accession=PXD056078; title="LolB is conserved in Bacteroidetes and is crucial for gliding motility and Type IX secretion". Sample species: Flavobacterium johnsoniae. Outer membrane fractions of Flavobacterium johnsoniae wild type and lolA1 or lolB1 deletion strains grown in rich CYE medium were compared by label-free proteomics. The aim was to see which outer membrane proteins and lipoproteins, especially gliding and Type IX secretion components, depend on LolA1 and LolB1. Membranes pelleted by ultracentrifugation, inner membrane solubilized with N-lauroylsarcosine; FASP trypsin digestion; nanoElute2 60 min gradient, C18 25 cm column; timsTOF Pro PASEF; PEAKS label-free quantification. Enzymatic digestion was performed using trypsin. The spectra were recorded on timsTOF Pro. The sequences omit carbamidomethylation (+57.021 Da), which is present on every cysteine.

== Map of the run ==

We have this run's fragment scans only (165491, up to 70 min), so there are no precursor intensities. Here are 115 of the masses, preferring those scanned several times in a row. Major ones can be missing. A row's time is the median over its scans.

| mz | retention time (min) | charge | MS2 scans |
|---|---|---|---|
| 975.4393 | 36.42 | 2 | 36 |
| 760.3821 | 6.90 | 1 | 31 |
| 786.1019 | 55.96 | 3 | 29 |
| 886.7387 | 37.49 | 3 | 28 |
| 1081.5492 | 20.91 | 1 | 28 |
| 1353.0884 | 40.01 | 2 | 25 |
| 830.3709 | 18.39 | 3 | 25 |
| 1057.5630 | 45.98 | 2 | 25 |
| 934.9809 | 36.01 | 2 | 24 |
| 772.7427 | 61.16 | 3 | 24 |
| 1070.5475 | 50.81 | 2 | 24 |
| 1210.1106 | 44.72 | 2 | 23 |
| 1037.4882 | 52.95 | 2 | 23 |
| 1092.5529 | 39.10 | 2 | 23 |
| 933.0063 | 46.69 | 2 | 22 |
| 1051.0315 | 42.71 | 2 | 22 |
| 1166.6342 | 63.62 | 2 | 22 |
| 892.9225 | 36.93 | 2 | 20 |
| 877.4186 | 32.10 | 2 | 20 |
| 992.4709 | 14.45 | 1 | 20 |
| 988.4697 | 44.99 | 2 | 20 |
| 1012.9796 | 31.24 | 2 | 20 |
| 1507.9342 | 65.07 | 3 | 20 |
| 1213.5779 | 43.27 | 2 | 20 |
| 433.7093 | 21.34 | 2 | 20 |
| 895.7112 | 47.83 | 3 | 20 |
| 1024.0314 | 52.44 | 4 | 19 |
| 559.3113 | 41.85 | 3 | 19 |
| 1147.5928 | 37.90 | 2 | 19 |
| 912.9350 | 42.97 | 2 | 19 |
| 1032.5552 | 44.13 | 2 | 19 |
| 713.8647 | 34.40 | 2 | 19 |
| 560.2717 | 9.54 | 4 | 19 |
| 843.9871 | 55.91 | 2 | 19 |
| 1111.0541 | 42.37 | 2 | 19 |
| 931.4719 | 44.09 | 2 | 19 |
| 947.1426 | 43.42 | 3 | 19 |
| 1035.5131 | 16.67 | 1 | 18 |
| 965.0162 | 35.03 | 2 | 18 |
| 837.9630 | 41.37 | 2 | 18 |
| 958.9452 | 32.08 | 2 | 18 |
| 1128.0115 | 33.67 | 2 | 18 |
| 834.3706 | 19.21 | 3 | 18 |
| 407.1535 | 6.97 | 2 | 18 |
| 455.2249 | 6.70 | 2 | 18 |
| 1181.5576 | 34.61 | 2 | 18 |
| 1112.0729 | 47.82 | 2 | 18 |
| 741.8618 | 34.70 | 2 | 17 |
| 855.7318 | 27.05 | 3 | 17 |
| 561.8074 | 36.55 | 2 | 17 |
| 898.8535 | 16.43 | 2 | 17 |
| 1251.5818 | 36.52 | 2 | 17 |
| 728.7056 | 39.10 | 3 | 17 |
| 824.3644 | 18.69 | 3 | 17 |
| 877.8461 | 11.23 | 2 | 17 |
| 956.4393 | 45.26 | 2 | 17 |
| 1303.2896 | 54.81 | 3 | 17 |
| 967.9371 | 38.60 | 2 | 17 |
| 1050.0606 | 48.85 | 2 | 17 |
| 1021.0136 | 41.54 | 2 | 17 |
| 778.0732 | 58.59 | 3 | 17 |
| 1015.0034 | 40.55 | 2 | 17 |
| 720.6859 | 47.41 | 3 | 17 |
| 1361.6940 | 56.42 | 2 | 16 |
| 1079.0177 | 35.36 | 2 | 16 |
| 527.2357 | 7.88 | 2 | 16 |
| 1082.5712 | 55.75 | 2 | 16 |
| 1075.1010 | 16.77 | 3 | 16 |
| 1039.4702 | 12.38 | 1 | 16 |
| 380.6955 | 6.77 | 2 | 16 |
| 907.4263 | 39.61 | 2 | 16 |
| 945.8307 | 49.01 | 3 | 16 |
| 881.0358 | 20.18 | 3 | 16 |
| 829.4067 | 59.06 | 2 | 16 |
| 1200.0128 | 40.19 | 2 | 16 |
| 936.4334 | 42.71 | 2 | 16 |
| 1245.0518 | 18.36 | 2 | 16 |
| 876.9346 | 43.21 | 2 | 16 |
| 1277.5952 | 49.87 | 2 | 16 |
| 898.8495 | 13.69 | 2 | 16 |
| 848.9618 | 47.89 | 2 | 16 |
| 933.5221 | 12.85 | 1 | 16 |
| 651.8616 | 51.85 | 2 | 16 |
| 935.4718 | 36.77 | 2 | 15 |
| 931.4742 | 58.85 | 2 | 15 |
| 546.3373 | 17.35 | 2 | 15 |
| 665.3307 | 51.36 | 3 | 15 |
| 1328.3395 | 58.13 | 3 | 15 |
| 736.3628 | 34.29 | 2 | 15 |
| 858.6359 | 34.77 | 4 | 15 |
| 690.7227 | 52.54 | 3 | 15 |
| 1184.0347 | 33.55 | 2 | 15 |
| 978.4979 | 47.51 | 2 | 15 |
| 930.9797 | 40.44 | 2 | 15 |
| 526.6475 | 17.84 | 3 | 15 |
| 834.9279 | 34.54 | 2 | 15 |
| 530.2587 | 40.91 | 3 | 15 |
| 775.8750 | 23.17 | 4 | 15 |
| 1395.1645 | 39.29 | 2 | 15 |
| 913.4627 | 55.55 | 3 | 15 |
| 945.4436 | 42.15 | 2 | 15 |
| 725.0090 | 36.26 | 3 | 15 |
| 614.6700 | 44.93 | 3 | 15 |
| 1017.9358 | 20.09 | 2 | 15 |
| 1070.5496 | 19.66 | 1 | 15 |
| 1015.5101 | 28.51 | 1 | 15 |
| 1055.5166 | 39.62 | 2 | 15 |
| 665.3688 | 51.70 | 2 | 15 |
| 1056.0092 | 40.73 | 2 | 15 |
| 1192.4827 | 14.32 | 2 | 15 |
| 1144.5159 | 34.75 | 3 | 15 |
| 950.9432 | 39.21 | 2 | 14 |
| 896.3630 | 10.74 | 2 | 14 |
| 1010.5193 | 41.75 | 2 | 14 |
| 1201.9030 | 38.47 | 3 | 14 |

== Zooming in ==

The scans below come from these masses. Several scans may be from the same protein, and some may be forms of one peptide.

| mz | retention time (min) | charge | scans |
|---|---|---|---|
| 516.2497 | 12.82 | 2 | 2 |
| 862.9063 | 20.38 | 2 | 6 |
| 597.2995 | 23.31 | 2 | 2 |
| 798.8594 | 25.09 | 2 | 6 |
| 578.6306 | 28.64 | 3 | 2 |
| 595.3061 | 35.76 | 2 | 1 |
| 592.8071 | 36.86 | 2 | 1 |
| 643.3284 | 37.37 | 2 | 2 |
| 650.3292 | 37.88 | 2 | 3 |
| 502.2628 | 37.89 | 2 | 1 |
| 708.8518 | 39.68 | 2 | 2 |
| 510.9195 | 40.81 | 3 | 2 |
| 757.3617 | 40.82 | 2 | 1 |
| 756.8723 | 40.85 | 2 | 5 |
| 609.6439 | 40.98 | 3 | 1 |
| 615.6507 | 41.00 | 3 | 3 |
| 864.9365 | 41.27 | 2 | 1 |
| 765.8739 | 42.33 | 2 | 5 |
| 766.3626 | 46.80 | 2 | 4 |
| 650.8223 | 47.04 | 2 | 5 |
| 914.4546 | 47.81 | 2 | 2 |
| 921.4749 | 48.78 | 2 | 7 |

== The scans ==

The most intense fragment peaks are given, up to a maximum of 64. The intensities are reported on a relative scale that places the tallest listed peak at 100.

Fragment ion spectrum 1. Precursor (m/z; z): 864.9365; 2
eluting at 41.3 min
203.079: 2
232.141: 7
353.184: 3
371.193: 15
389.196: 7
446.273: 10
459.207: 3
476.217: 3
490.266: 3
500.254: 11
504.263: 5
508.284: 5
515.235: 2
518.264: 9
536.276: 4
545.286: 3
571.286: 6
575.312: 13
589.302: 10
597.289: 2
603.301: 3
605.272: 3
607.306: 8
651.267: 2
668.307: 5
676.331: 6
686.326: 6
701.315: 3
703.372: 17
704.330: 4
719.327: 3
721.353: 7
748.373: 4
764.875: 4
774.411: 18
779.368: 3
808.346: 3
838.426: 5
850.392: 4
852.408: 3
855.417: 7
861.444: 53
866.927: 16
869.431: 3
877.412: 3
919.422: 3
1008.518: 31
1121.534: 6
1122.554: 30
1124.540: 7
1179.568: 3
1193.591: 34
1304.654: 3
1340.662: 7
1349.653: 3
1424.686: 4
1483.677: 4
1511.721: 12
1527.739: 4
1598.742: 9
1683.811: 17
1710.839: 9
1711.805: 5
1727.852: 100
Explained peaks: y8 861.444 | y11 1193.591 | y9 1008.518 | y10 1122.554 | y7 774.411 | y6 703.372 | b4-H2O 371.193 | y5 575.312 | y14-NH3 1511.721 | b6-H2O 589.302 | y4 446.273 | b5-H2O 518.264 | b6 607.306 | y12 1340.662 | b7 721.353 | y2 232.141 | b5 536.276 | b7-NH3 704.330 | y13-NH3 1424.686 | y14 2+ 764.875
Matches: {"SLSTFANFSAQETLGR": "firm"}

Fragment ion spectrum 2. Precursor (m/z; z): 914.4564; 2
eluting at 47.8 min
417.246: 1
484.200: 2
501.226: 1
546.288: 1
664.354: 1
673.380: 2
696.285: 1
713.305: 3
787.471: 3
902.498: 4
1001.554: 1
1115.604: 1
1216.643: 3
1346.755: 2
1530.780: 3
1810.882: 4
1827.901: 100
Explained peaks: p 1827.901 | y7 902.498 | b5 713.305 | y6 787.471 | y10 1216.643 | y12 1530.780 | b3 484.200 | y9 1115.604 | y4 546.288 | y11-NH3 2+ 664.354 | y8 1001.554 | b5-NH3 696.285 | y3 417.246
Matches: {"[-17.0265]-QWWQTNVDIKELER": "firm"}

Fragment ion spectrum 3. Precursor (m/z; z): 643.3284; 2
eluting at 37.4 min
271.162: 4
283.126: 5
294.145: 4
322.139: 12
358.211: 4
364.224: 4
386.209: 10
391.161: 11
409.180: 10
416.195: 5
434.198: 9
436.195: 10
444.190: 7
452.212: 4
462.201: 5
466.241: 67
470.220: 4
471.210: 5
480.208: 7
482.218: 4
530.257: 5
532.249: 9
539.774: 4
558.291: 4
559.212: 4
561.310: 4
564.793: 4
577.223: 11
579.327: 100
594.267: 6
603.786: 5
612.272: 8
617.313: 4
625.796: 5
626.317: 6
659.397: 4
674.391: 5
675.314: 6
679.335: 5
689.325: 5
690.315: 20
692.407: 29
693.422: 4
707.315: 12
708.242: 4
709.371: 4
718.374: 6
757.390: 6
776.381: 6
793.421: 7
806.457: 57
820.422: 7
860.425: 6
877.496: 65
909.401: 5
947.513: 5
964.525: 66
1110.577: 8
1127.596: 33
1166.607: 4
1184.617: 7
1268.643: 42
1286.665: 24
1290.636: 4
Explained peaks: y5 579.327 | y4 466.241 | y9 964.525 | y8 877.496 | y7 806.457 | y10 1127.596 | y6 692.407 | b7-NH3 690.315 | b3 322.139 | b4-H2O 391.161 | b6-NH3 577.223 | y10-NH3 1110.577 | b5 480.208 | y11 1184.617 | b8 820.422 | b5-H2O 462.201 | b7-H2O 689.325 | y6-H2O 674.391 | y9-NH3 947.513 | a5 452.212 | y11-H2O 1166.607 | y5-H2O 561.310 | a3 294.145
Matches: {"TGYSANLISGFR": "firm"}

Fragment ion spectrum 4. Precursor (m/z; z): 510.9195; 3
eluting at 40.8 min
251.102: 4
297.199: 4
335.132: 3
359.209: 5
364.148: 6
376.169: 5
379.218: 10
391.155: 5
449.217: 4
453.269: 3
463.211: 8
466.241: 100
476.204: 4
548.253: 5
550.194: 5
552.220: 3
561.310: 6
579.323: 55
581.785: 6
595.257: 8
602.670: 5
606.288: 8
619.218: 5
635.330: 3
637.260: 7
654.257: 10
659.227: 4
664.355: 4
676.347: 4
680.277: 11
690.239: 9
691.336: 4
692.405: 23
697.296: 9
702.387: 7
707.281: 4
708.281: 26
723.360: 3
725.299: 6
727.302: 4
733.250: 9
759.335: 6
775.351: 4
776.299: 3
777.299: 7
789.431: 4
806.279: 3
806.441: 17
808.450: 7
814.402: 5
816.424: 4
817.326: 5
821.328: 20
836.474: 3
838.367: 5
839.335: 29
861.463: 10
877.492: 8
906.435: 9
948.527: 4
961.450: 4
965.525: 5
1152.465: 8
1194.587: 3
Compared with scan 3, this peptide measures about 245.09 Da heavier. The peaks in common include that scan's y4, y5, y6, y7 and y8. Moved by the same mass: that scan's b5 to 725.299 (b7 here).
Explained peaks: y4 466.241 | y5 579.323 | b8 839.335 | y6 692.405 | b8-H2O 821.328 | y7 806.441 | b6 654.257 | a7 697.296 | y8 877.492 | y5-H2O 561.310 | b7 725.299 | b5-NH3 550.194 | b7-H2O 707.281 | y7-NH3 789.431 | int(YS) 251.102 | y4-NH3 449.217
Matches: {"NMTGYSANLISGFR": "good"}

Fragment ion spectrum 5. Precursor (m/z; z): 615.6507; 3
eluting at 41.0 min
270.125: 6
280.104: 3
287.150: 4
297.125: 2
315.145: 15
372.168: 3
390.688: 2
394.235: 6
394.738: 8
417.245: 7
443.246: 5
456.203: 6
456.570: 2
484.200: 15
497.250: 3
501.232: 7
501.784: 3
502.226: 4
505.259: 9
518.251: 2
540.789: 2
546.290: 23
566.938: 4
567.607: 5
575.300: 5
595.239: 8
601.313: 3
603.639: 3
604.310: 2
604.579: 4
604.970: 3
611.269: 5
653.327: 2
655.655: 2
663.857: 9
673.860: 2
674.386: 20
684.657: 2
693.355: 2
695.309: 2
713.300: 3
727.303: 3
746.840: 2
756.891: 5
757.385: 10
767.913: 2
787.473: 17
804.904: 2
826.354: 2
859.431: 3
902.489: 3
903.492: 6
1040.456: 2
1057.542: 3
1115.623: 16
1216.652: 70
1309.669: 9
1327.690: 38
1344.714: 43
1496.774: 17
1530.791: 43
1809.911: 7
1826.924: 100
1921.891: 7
Against scan 2, this peptide measures about 17.03 Da heavier. Recurring here: that scan's y3, y4, y6, y7, y9, y10 and y12. Moved by the same mass: that scan's b3 to 501.232.
Explained peaks: y10 1216.652 | y11 1344.714 | y12 1530.791 | y11-NH3 1327.690 | y4 546.290 | y5 674.386 | y6 787.473 | y9 1115.623 | b2 315.145 | b3-NH3 484.200 | y12-NH3 2+ 757.385 | y11-H2O 2+ 663.857 | b3 501.232 | y3 417.245 | y6 2+ 394.235 | y12-H2O 2+ 756.891 | b4-H2O 611.269 | y7-NH3 2+ 443.246 | a2 287.150 | y7 902.489 | b5-NH3 713.300 | b8-H2O 1040.456 | b6-H2O 826.354
Matches: {"QWWQTNVDIKELER": "firm"}

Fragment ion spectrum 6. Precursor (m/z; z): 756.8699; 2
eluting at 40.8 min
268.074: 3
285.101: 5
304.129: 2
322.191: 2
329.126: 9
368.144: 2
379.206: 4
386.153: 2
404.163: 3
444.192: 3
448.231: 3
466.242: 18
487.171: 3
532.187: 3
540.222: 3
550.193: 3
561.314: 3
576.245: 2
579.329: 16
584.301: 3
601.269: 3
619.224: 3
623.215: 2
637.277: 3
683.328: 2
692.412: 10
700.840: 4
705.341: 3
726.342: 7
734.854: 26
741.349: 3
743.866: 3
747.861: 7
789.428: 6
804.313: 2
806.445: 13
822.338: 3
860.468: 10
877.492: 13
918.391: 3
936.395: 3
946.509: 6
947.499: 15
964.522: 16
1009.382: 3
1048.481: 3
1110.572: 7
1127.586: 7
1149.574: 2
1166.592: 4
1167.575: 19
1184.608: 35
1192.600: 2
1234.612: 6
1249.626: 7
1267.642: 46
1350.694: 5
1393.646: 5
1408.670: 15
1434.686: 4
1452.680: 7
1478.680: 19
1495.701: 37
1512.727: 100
Against scan 4, the neutral mass is about 18.01 Da lighter. The peaks in common include scan 4's y4, y5, y6, y7 and y8.
Explained peaks: p 1512.727 | y12 1267.642 | y11 1184.608 | y11-NH3 1167.575 | y4 466.242 | y5 579.329 | y9 964.522 | y9-NH3 947.499 | y7 806.445 | y8 877.492 | y6 692.412 | y8-NH3 860.468 | b3 329.126 | p-H2O 2+ 747.861 | y12-H2O 1249.626 | y10-NH3 1110.572 | y10 1127.586 | y9-H2O 946.509 | y7-NH3 789.428 | y3 379.206 | y11-H2O 1166.592 | y11-NH3 2+ 584.301 | y4-H2O 448.231 | b6-NH3 619.224 | y5-H2O 561.314 | b5-NH3 532.187 | b4 386.153 | b4-H2O 368.144 | int(T[-18.0106]GY) 304.129 | y2 322.191 | b8-NH3 804.313
Matches: {"NMT[-18.0106]GYSANLISGFR": "good"}

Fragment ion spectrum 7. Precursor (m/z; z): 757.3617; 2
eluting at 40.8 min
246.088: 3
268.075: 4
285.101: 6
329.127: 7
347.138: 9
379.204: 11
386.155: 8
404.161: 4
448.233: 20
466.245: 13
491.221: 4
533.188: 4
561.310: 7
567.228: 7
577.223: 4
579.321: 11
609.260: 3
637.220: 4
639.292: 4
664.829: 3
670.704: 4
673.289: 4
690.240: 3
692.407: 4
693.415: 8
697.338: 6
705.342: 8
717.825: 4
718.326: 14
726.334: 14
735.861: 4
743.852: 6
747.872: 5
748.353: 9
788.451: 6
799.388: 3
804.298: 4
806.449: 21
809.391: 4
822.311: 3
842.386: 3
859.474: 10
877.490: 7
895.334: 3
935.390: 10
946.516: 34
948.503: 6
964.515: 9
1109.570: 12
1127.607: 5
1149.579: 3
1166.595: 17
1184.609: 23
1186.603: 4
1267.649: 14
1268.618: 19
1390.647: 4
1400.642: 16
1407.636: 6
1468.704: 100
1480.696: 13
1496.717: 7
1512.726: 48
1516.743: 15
Explained peaks: nothing assigned
Matches: unassigned

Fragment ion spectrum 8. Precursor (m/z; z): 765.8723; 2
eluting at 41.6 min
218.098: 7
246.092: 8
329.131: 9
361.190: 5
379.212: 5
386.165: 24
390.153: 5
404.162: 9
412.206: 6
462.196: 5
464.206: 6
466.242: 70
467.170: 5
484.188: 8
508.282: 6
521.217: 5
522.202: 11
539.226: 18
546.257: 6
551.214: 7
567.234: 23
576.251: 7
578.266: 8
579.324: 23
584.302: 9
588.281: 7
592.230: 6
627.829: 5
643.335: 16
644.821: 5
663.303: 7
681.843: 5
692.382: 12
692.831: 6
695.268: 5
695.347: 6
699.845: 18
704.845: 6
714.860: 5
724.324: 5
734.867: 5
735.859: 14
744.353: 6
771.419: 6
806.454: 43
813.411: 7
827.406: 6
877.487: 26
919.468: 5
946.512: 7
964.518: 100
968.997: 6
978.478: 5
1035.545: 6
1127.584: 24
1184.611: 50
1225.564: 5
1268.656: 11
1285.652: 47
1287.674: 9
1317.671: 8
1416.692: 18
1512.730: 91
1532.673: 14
The same neutral mass as scan 4, in a different charge state. The peaks in common include that scan's y4, y5, y7 and y8.
Explained peaks: y9 964.518 | y4 466.242 | y11 1184.611 | y12 1285.652 | y7 806.454 | y8 877.487 | y10 1127.584 | b5 567.234 | y5 579.324 | y13 1416.692 | y13-H2O 2+ 699.845 | a5 539.226 | y12 2+ 643.335 | y11-NH3 2+ 584.302 | b4 404.162 | b3-H2O 329.131 | b2 246.092 | a2 218.098 | y9-H2O 946.512 | y3 379.212
Matches: {"NMTGYSANLISGFR": "firm"}

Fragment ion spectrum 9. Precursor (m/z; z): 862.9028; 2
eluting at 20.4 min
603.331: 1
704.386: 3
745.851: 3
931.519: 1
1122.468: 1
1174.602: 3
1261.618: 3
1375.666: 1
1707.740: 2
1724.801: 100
Explained peaks: p 1724.801 | y5 704.386 | y11 1261.618 | y13 2+ 745.851 | y10 1174.602 | y12 1375.666 | b11 1122.468 | y4 603.331 | y7 931.519
Matches: {"AYN[+0.9840]NSGGENITWNRK": "good", "AYNN[+0.9840]SGGENITWNRK": "speculative"}
Too few site-determining ions to place the modification firmly.

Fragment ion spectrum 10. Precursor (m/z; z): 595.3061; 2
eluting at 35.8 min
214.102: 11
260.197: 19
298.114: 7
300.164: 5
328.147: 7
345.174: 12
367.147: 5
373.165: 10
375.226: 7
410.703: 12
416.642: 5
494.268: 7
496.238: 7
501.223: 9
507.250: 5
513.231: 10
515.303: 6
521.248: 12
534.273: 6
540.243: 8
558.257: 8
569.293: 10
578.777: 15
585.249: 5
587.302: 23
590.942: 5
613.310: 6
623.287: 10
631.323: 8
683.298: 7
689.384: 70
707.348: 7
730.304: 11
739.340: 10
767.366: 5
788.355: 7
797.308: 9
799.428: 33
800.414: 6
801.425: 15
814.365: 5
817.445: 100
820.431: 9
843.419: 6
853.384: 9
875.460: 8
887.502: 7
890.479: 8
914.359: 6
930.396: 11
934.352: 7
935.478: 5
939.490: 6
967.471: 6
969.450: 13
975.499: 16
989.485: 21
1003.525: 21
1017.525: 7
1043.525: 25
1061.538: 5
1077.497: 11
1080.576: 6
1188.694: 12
Explained peaks: y7 817.445 | y6 689.384 | y7-H2O 799.428 | y8 1003.525 | y2 260.197 | a2 345.174 | b7 930.396 | b2 373.165 | b3 501.223 | y3 375.226 | y7-NH3 800.414 | b4-NH3 585.249
Matches: {"WWQTNVDIK": "firm"}

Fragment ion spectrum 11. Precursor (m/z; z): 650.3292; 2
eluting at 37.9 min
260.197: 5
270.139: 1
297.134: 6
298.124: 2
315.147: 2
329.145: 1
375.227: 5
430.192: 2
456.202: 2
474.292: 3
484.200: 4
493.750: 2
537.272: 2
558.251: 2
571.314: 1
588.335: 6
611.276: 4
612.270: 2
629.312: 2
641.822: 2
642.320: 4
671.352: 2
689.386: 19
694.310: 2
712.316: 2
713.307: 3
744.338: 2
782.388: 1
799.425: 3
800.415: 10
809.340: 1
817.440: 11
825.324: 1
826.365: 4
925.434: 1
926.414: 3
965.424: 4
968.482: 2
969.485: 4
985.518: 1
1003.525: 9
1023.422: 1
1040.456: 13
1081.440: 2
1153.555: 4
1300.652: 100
Explained peaks: nothing assigned
Matches: no peptide assigned

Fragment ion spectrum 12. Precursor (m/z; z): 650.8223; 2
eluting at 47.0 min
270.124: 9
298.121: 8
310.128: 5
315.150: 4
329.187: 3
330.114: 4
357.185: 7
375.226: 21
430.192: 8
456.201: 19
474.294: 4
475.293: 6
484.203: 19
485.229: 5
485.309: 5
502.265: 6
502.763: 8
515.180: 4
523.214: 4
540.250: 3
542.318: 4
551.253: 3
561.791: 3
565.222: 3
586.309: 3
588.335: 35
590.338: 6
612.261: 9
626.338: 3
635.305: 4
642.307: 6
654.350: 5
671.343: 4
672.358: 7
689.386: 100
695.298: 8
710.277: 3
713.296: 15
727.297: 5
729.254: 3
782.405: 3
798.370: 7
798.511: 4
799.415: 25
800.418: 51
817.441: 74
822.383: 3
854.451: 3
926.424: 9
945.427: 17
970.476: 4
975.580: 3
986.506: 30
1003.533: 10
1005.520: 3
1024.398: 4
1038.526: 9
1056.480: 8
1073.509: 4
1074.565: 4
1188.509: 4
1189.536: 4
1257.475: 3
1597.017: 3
Against scan 2, the neutral mass is about 527.27 Da lighter. The peaks in common include scan 2's b3 and b5. Moved by the same mass: scan 2's y7 to 375.226 (y3 here), y8 to 474.294 (y4 here), y9 to 588.335 (y5 here), y10 to 689.386 (y6 here), y12 to 1003.533 (y8 here).
Explained peaks: y6 689.386 | y7 817.441 | y7-NH3 800.418 | y5 588.335 | y8-NH3 986.506 | y3 375.226 | b3 484.203 | a3 456.201 | b5 713.296 | y8 1003.533 | b7 926.424 | a2 270.124 | b4 612.261 | b2 298.121 | b5-H2O 695.298 | int(TNVD) 430.192 | y6-NH3 672.358 | p-NH3 2+ 642.307 | y8 2+ 502.265 | y4 474.294 | b8-NH3 1024.398 | y9-H2O 2+ 586.309
Matches: {"[-17.0265]-QWWQTNVDIK": "firm"}

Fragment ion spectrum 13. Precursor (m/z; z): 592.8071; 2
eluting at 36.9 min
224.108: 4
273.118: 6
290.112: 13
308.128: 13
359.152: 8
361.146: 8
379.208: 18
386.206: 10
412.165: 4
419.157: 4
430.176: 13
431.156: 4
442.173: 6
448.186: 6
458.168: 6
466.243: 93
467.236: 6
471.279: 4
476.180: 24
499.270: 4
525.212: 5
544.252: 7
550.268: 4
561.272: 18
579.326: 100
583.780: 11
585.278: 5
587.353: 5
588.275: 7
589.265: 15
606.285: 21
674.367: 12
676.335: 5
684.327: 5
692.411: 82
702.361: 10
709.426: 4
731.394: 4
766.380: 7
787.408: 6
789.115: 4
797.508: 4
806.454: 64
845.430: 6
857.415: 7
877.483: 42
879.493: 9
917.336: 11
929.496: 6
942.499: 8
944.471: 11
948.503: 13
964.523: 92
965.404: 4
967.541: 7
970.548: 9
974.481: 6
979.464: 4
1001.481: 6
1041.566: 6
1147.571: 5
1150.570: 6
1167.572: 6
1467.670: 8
Against scan 3, the neutral mass is about 101.04 Da lighter. The peaks in common include that scan's y4, y5, y6, y7, y8 and y9.
Explained peaks: y5 579.326 | y4 466.243 | y9 964.523 | y6 692.411 | y7 806.454 | y8 877.483 | b5-NH3 476.180 | b6 606.285 | y3 379.208 | b6-NH3 589.265 | b3 308.128 | b3-H2O 290.112 | int(SANL) 386.206 | b4-H2O 361.146 | b6-H2O 588.275 | int(SAN) 273.118 | b9-H2O 845.430
Matches: {"GYSANLISGFR": "firm"}

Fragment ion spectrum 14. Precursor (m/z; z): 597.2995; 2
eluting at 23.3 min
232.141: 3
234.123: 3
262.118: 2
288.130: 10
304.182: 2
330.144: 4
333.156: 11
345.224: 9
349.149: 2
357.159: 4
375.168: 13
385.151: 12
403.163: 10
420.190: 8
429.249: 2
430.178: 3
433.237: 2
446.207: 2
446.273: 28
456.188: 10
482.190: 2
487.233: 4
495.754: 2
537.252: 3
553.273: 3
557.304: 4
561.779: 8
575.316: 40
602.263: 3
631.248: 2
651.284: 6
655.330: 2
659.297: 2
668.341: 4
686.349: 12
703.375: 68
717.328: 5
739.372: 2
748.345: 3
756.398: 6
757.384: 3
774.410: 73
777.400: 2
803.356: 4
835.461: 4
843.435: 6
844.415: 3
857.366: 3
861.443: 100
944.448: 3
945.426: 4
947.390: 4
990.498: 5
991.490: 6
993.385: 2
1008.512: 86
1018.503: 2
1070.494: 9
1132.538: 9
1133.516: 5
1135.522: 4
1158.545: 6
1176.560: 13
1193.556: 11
Compared with scan 1, this peptide measures about 535.27 Da lighter. The peaks in common include that scan's y2, y4, y5, y6, y7, y8 and y9.
Explained peaks: y8 861.443 | y9 1008.512 | y7 774.410 | y6 703.375 | y5 575.316 | y4 446.273 | y6-NH3 686.349 | b3 333.156 | b4-NH3 403.163 | y3 345.224 | b4 420.190 | y10 2+ 561.779 | y9-NH3 991.490 | y7-H2O 756.398 | y8-H2O 843.435 | y9-H2O 990.498 | y5-H2O 557.304 | b9-NH3 945.426 | y2 232.141 | b6-NH3 602.263 | y7-NH3 757.384 | y8-NH3 844.415 | y10-NH3 2+ 553.273 | b9-H2O 944.448 | int(NF-CO) 234.123 | int(NF) 262.118 | int(NFS) 349.149 | y4-NH3 429.249 | y9-H2O 2+ 495.754
Matches: {"ANFSAQETLGR": "firm"}

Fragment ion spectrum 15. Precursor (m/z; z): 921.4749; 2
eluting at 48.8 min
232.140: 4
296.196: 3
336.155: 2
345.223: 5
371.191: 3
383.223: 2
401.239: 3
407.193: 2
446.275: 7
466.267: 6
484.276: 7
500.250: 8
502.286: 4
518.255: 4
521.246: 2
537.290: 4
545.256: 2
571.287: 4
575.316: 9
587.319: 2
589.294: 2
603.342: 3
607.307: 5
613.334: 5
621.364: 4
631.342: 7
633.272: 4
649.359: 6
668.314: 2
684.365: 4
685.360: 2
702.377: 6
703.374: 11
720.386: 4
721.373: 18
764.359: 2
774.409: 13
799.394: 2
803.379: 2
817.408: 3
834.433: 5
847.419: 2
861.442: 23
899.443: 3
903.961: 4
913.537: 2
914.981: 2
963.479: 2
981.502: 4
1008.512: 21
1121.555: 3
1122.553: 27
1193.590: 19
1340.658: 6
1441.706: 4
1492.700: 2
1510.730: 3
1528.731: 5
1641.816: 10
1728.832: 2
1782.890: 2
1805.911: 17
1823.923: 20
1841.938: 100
Compared with scan 1, the neutral mass is about 113.08 Da heavier. Recurring here: that scan's y5, y6, y7, y8, y9, y10, y11 and y12. Moved by the same mass: scan 1's b5 to 649.359 (b6 here), b6 to 720.386 (b7 here), b7 to 834.433 (b8 here).
Explained peaks: p 1841.938 | y10 1122.553 | y8 861.442 | y9 1008.512 | y11 1193.590 | y7 774.409 | y6 703.374 | y15 1641.816 | y5 575.316 | y4 446.275 | b5-H2O 484.276 | b6-H2O 631.342 | y12 1340.658 | b7-H2O 702.377 | b6 649.359 | y3 345.223 | y14 1528.731 | b8 834.433 | y13 1441.706 | b7 720.386 | b9 981.502 | b5 502.286 | a6 621.364 | y2 232.140 | b4 401.239 | y14-H2O 1510.730 | b3-H2O 296.196 | b11-H2O 1121.555 | b8-NH3 817.408 | y16 1728.832 | b4-H2O 383.223 | y6-H2O 685.360 | int(STFA) 407.193 | int(STF) 336.155
Matches: {"LSLSTFANFSAQETLGR": "firm"}

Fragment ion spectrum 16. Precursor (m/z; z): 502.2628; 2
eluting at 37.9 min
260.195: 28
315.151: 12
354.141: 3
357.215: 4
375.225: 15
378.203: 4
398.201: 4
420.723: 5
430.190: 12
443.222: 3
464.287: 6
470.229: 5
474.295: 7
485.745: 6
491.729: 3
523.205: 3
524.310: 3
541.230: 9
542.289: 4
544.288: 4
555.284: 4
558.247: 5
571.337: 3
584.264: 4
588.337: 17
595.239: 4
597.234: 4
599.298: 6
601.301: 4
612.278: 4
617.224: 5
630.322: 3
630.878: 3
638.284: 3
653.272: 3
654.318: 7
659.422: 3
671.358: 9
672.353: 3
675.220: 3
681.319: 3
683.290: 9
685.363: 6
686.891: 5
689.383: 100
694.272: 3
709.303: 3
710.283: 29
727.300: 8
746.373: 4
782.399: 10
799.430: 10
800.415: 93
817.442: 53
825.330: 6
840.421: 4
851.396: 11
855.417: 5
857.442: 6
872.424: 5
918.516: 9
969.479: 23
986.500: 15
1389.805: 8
Relative to scan 10, the neutral mass is about 186.09 Da lighter. The peaks in common include scan 10's y2, y3, y6 and y7.
Explained peaks: y6 689.383 | y7-NH3 800.415 | y7 817.442 | y2 260.195 | y5 588.337 | y3 375.225 | b2 315.151 | y7-H2O 799.430 | b6-NH3 727.300 | y4 474.295 | y3-H2O 357.215 | b5-NH3 612.278 | y6-NH3 672.353
Matches: {"WQTNVDIK": "firm"}

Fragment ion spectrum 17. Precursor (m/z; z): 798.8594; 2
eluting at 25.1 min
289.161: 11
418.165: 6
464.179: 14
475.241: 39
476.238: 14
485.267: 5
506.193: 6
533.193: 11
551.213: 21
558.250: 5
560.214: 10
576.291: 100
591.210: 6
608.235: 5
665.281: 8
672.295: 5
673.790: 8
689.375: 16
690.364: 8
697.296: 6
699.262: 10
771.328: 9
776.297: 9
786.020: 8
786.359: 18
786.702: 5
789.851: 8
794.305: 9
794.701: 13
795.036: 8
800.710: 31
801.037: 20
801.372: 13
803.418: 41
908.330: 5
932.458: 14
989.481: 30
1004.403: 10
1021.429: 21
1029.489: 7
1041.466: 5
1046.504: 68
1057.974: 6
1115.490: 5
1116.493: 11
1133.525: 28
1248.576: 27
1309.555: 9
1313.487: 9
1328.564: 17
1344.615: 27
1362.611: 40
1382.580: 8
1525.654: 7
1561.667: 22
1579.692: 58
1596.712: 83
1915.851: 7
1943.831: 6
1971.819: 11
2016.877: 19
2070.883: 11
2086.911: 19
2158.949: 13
Compared with scan 9, the neutral mass is about 128.09 Da lighter. Moved by the same mass: scan 9's y4 to 475.241 (y3 here), y5 to 576.291 (y4 here), y7 to 803.418 (y6 here), y10 to 1046.504 (y9 here), y11 to 1133.525 (y10 here).
Explained peaks: y4 576.291 | p 1596.712 | y9 1046.504 | y6 803.418 | y12 1362.611 | y3 475.241 | y8 989.481 | y10 1133.525 | y12-H2O 1344.615 | y11 1248.576 | b5 551.213 | b10 1021.429 | y5 689.375 | y7 932.458 | b4 464.179 | y2 289.161 | y10-NH3 1116.493 | b5-H2O 533.193 | b10-NH3 1004.403 | b8-H2O 776.297 | b8 794.305 | p-H2O 2+ 789.851 | y9-NH3 1029.489 | y13 1525.654 | b6-NH3 591.210 | b6 608.235 | b9 908.330
Matches: {"AYNN[+0.9840]SGGENITWNR": "fair", "AYN[+0.9840]NSGGENITWNR": "speculative"}
Too few site-determining ions to place the modification firmly.

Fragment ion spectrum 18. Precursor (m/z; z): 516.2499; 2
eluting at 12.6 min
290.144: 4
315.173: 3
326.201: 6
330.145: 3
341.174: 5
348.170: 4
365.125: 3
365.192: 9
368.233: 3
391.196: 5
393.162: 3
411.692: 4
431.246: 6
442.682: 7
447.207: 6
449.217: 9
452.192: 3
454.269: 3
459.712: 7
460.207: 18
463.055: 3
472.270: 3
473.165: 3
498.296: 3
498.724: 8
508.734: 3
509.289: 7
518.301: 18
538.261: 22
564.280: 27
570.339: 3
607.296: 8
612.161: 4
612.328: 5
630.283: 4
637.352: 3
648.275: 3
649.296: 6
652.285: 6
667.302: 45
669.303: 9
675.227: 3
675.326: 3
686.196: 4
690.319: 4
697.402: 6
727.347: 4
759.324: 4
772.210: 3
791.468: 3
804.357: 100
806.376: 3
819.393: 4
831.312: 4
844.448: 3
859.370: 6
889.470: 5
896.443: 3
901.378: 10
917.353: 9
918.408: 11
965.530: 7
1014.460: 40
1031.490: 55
Explained peaks: y6 804.357 | p 1031.490 | y5 667.302 | y4 538.261 | y7 918.408 | y7-NH3 901.378 | b3 365.192 | y7 2+ 459.712 | y5-H2O 649.296 | y3 391.196 | b3-NH3 348.170 | y2 290.144
Matches: {"LNHQ[+0.9840]FTDR": "firm"}

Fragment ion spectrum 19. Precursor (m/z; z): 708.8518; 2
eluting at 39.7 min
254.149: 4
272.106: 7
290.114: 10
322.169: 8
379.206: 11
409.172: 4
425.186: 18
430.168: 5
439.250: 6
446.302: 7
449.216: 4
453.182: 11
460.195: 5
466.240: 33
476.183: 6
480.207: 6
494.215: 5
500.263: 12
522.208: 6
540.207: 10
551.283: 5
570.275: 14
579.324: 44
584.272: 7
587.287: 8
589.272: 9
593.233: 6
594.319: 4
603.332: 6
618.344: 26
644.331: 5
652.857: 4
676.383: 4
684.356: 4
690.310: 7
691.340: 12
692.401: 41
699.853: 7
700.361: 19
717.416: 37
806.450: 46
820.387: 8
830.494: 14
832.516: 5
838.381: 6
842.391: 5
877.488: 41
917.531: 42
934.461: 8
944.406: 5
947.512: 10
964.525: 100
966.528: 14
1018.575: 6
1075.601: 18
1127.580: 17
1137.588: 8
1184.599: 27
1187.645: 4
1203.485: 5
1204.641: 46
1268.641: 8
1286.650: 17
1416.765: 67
Compared with scan 8, this peptide measures about 114.04 Da lighter. Shared peaks include that scan's y3, y4, y5, y7, y8, y9, y10 and y11. Moved by the same mass: scan 8's b4 to 290.114 (b3 here), b5 to 453.182 (b4 here).
Explained peaks: y9 964.525 | y7 806.450 | y5 579.324 | y8 877.488 | y6 692.401 | y4 466.240 | y11 1184.599 | a4 425.186 | y10 1127.580 | y3 379.206 | b4 453.182 | b3 290.114 | y9-NH3 947.512 | b5 540.207 | y12-NH3 1268.641 | p-H2O 2+ 699.853 | b3-H2O 272.106 | b8 838.381 | y8 2+ 439.250 | b5-H2O 522.208 | b6-H2O 593.233 | y4-NH3 449.216 | int(TGYS) 409.172
Matches: {"MTGYSANLISGFR": "firm"}

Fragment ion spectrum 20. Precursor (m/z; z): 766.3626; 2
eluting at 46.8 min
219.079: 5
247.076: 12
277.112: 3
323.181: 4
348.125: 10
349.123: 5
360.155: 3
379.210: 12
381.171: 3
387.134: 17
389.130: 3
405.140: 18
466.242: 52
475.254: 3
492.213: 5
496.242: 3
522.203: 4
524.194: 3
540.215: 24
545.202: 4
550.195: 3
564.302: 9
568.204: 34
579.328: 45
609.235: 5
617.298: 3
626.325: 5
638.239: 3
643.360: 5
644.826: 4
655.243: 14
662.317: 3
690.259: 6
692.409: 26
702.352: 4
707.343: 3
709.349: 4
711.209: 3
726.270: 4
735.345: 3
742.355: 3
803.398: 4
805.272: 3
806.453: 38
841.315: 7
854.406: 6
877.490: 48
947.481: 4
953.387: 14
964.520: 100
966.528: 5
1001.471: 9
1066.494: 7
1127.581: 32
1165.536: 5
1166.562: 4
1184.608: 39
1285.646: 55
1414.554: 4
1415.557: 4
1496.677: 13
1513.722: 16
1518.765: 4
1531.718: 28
Against scan 4, this peptide measures about 0.97 Da heavier. Recurring here: that scan's y4, y5, y6, y7 and y8. Shifted by that mass: scan 4's b6 to 655.243, b7 to 726.270.
Explained peaks: y9 964.520 | y12 1285.646 | y4 466.242 | y8 877.490 | y5 579.328 | y11 1184.608 | y7 806.453 | b5 568.204 | y10 1127.581 | p 1531.718 | y6 692.409 | a5 540.215 | b4 405.140 | b4-H2O 387.134 | b6 655.243 | b9 953.387 | y3 379.210 | b2 247.076 | b3 348.125 | y10 2+ 564.302 | b10 1066.494 | a2 219.079 | b7 726.270 | y9-NH3 947.481 | b5-H2O 550.195
Matches: {"N[+0.9840]MTGYSANLISGFR": "good"}

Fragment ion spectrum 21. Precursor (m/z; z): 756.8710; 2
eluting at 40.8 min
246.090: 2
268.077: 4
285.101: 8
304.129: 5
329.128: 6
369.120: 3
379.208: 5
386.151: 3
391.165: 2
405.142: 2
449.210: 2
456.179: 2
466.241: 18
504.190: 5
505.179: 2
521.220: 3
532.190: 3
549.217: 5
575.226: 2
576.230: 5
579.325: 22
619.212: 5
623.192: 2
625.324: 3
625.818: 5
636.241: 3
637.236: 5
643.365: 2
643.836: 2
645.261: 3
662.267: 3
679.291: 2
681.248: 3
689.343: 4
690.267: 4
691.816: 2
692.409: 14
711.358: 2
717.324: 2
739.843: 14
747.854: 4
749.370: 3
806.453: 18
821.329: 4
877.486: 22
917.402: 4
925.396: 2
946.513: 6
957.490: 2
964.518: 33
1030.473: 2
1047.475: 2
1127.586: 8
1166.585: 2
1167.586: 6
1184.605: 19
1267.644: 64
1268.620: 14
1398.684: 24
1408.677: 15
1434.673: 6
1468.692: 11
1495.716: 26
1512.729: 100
The same precursor as scan 6 and at about the same time. The peaks in common include that scan's y5, y6, y7, y8, y9, y10, y11 and y12.
Explained peaks: p 1512.729 | y12 1267.644 | y9 964.518 | y13 1398.684 | y8 877.486 | y5 579.325 | y11 1184.605 | y7 806.453 | y4 466.241 | y6 692.409 | y10 1127.586 | b3 329.128 | y11-NH3 1167.586 | y9-H2O 946.513 | y3 379.208 | y12-NH3 2+ 625.818 | b6-NH3 619.212 | int(T[-18.0106]GY) 304.129 | b5 549.217 | p-H2O 2+ 747.854 | b8 821.329 | a5 521.220 | y12-H2O 2+ 625.324 | b4-NH3 369.120 | b4 386.151 | b6 636.241 | b5-NH3 532.190 | y4-NH3 449.210 | b10-NH3 1030.473 | y11-H2O 1166.585 | b2 246.090
Matches: {"NMT[-18.0106]GYSANLISGFR": "good"}

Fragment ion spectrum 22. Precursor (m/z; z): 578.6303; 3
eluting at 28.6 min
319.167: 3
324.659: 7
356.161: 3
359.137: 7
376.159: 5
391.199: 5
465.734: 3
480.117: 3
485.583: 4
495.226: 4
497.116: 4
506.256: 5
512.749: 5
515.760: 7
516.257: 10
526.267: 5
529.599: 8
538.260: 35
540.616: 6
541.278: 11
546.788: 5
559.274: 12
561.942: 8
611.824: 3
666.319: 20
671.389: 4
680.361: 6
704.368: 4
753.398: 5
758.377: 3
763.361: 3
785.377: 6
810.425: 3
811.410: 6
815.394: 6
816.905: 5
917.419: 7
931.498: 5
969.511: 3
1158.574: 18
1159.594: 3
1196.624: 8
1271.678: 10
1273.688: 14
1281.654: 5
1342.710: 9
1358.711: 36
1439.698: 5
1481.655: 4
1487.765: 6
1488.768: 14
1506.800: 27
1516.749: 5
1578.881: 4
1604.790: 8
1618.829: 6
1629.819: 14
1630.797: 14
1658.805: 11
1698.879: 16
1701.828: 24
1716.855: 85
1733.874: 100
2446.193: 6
Explained peaks: p 1733.874 | y11 1358.711 | y4 538.260 | y5 666.319 | y12-NH3 1488.768 | y10 1271.678 | b10 1196.624 | y8 2+ 515.760 | b3-NH3 359.137 | y5-H2O 2+ 324.659 | y7 917.419 | y12-H2O 1487.765 | y13 3+ 540.616 | y6-H2O 785.377 | y12 2+ 753.398 | b8 931.498 | b9-NH3 2+ 526.267 | b3 376.159 | y3 391.199 | b6 704.368 | y13 2+ 810.425
Matches: {"NNFSLKLNHQFTDR": "firm"}

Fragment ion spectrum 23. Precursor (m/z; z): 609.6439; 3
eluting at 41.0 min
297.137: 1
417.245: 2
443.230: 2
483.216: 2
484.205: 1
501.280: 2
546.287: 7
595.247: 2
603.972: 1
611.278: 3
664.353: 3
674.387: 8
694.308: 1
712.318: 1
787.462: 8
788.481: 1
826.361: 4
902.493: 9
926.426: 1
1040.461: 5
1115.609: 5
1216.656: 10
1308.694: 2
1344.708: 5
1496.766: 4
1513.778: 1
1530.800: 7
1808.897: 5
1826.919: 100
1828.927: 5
Explained peaks: nothing assigned
Matches: unassigned

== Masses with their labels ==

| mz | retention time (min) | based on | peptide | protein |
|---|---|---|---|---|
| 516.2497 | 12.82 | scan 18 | LNHQ[+0.9840]FTDR | SusC-like TonB-dependent receptor (A5FMY7) |
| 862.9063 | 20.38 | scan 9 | AYN[+0.9840]NSGGENITWNRK (site uncertain) | SusC-like TonB-dependent receptor (A5FMY7) |
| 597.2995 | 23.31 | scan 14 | ANFSAQETLGR | SusC-like TonB-dependent receptor (A5FMY7) |
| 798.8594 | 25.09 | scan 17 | AYNN[+0.9840]SGGENITWNR (site uncertain) | SusC-like TonB-dependent receptor (A5FMY7) |
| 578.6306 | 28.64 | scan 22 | NNFSLKLNHQFTDR | SusC-like TonB-dependent receptor (A5FMY7) |
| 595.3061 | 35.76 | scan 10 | WWQTNVDIK | SusC-like TonB-dependent receptor (A5FMY7) |
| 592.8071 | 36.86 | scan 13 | GYSANLISGFR | SusC-like TonB-dependent receptor (A5FMY7) |
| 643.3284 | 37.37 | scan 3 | TGYSANLISGFR | SusC-like TonB-dependent receptor (A5FMY7) |
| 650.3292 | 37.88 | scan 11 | unassigned | - |
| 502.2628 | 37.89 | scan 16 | WQTNVDIK | SusC-like TonB-dependent receptor (A5FMY7) |
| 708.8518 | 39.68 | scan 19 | MTGYSANLISGFR | SusC-like TonB-dependent receptor (A5FMY7) |
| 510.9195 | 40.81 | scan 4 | NMTGYSANLISGFR | SusC-like TonB-dependent receptor (A5FMY7) |
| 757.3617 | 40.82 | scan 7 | unassigned | - |
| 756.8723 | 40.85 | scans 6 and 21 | NMT[-18.0106]GYSANLISGFR | SusC-like TonB-dependent receptor (A5FMY7) |
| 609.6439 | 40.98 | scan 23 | unassigned | - |
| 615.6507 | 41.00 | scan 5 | QWWQTNVDIKELER | SusC-like TonB-dependent receptor (A5FMY7) |
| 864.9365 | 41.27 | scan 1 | SLSTFANFSAQETLGR | SusC-like TonB-dependent receptor (A5FMY7) |
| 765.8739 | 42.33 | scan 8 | NMTGYSANLISGFR | SusC-like TonB-dependent receptor (A5FMY7) |
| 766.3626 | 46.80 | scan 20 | N[+0.9840]MTGYSANLISGFR | SusC-like TonB-dependent receptor (A5FMY7) |
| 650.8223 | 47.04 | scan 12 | [-17.0265]-QWWQTNVDIK | SusC-like TonB-dependent receptor (A5FMY7) |
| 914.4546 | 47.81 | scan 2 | [-17.0265]-QWWQTNVDIKELER | SusC-like TonB-dependent receptor (A5FMY7) |
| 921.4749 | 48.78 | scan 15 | LSLSTFANFSAQETLGR | SusC-like TonB-dependent receptor (A5FMY7) |

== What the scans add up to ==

- Scans 1, 2, 3, 4, 5, 6, 8, 9, 10, 12, 13, 14, 15, 16, 17, 18, 19, 20, 21 and 22: 15 peptides of SusC-like TonB-dependent receptor (Fjoh_0403, A5FMY7). These scans cover residues 399-472 of its 1083 residues.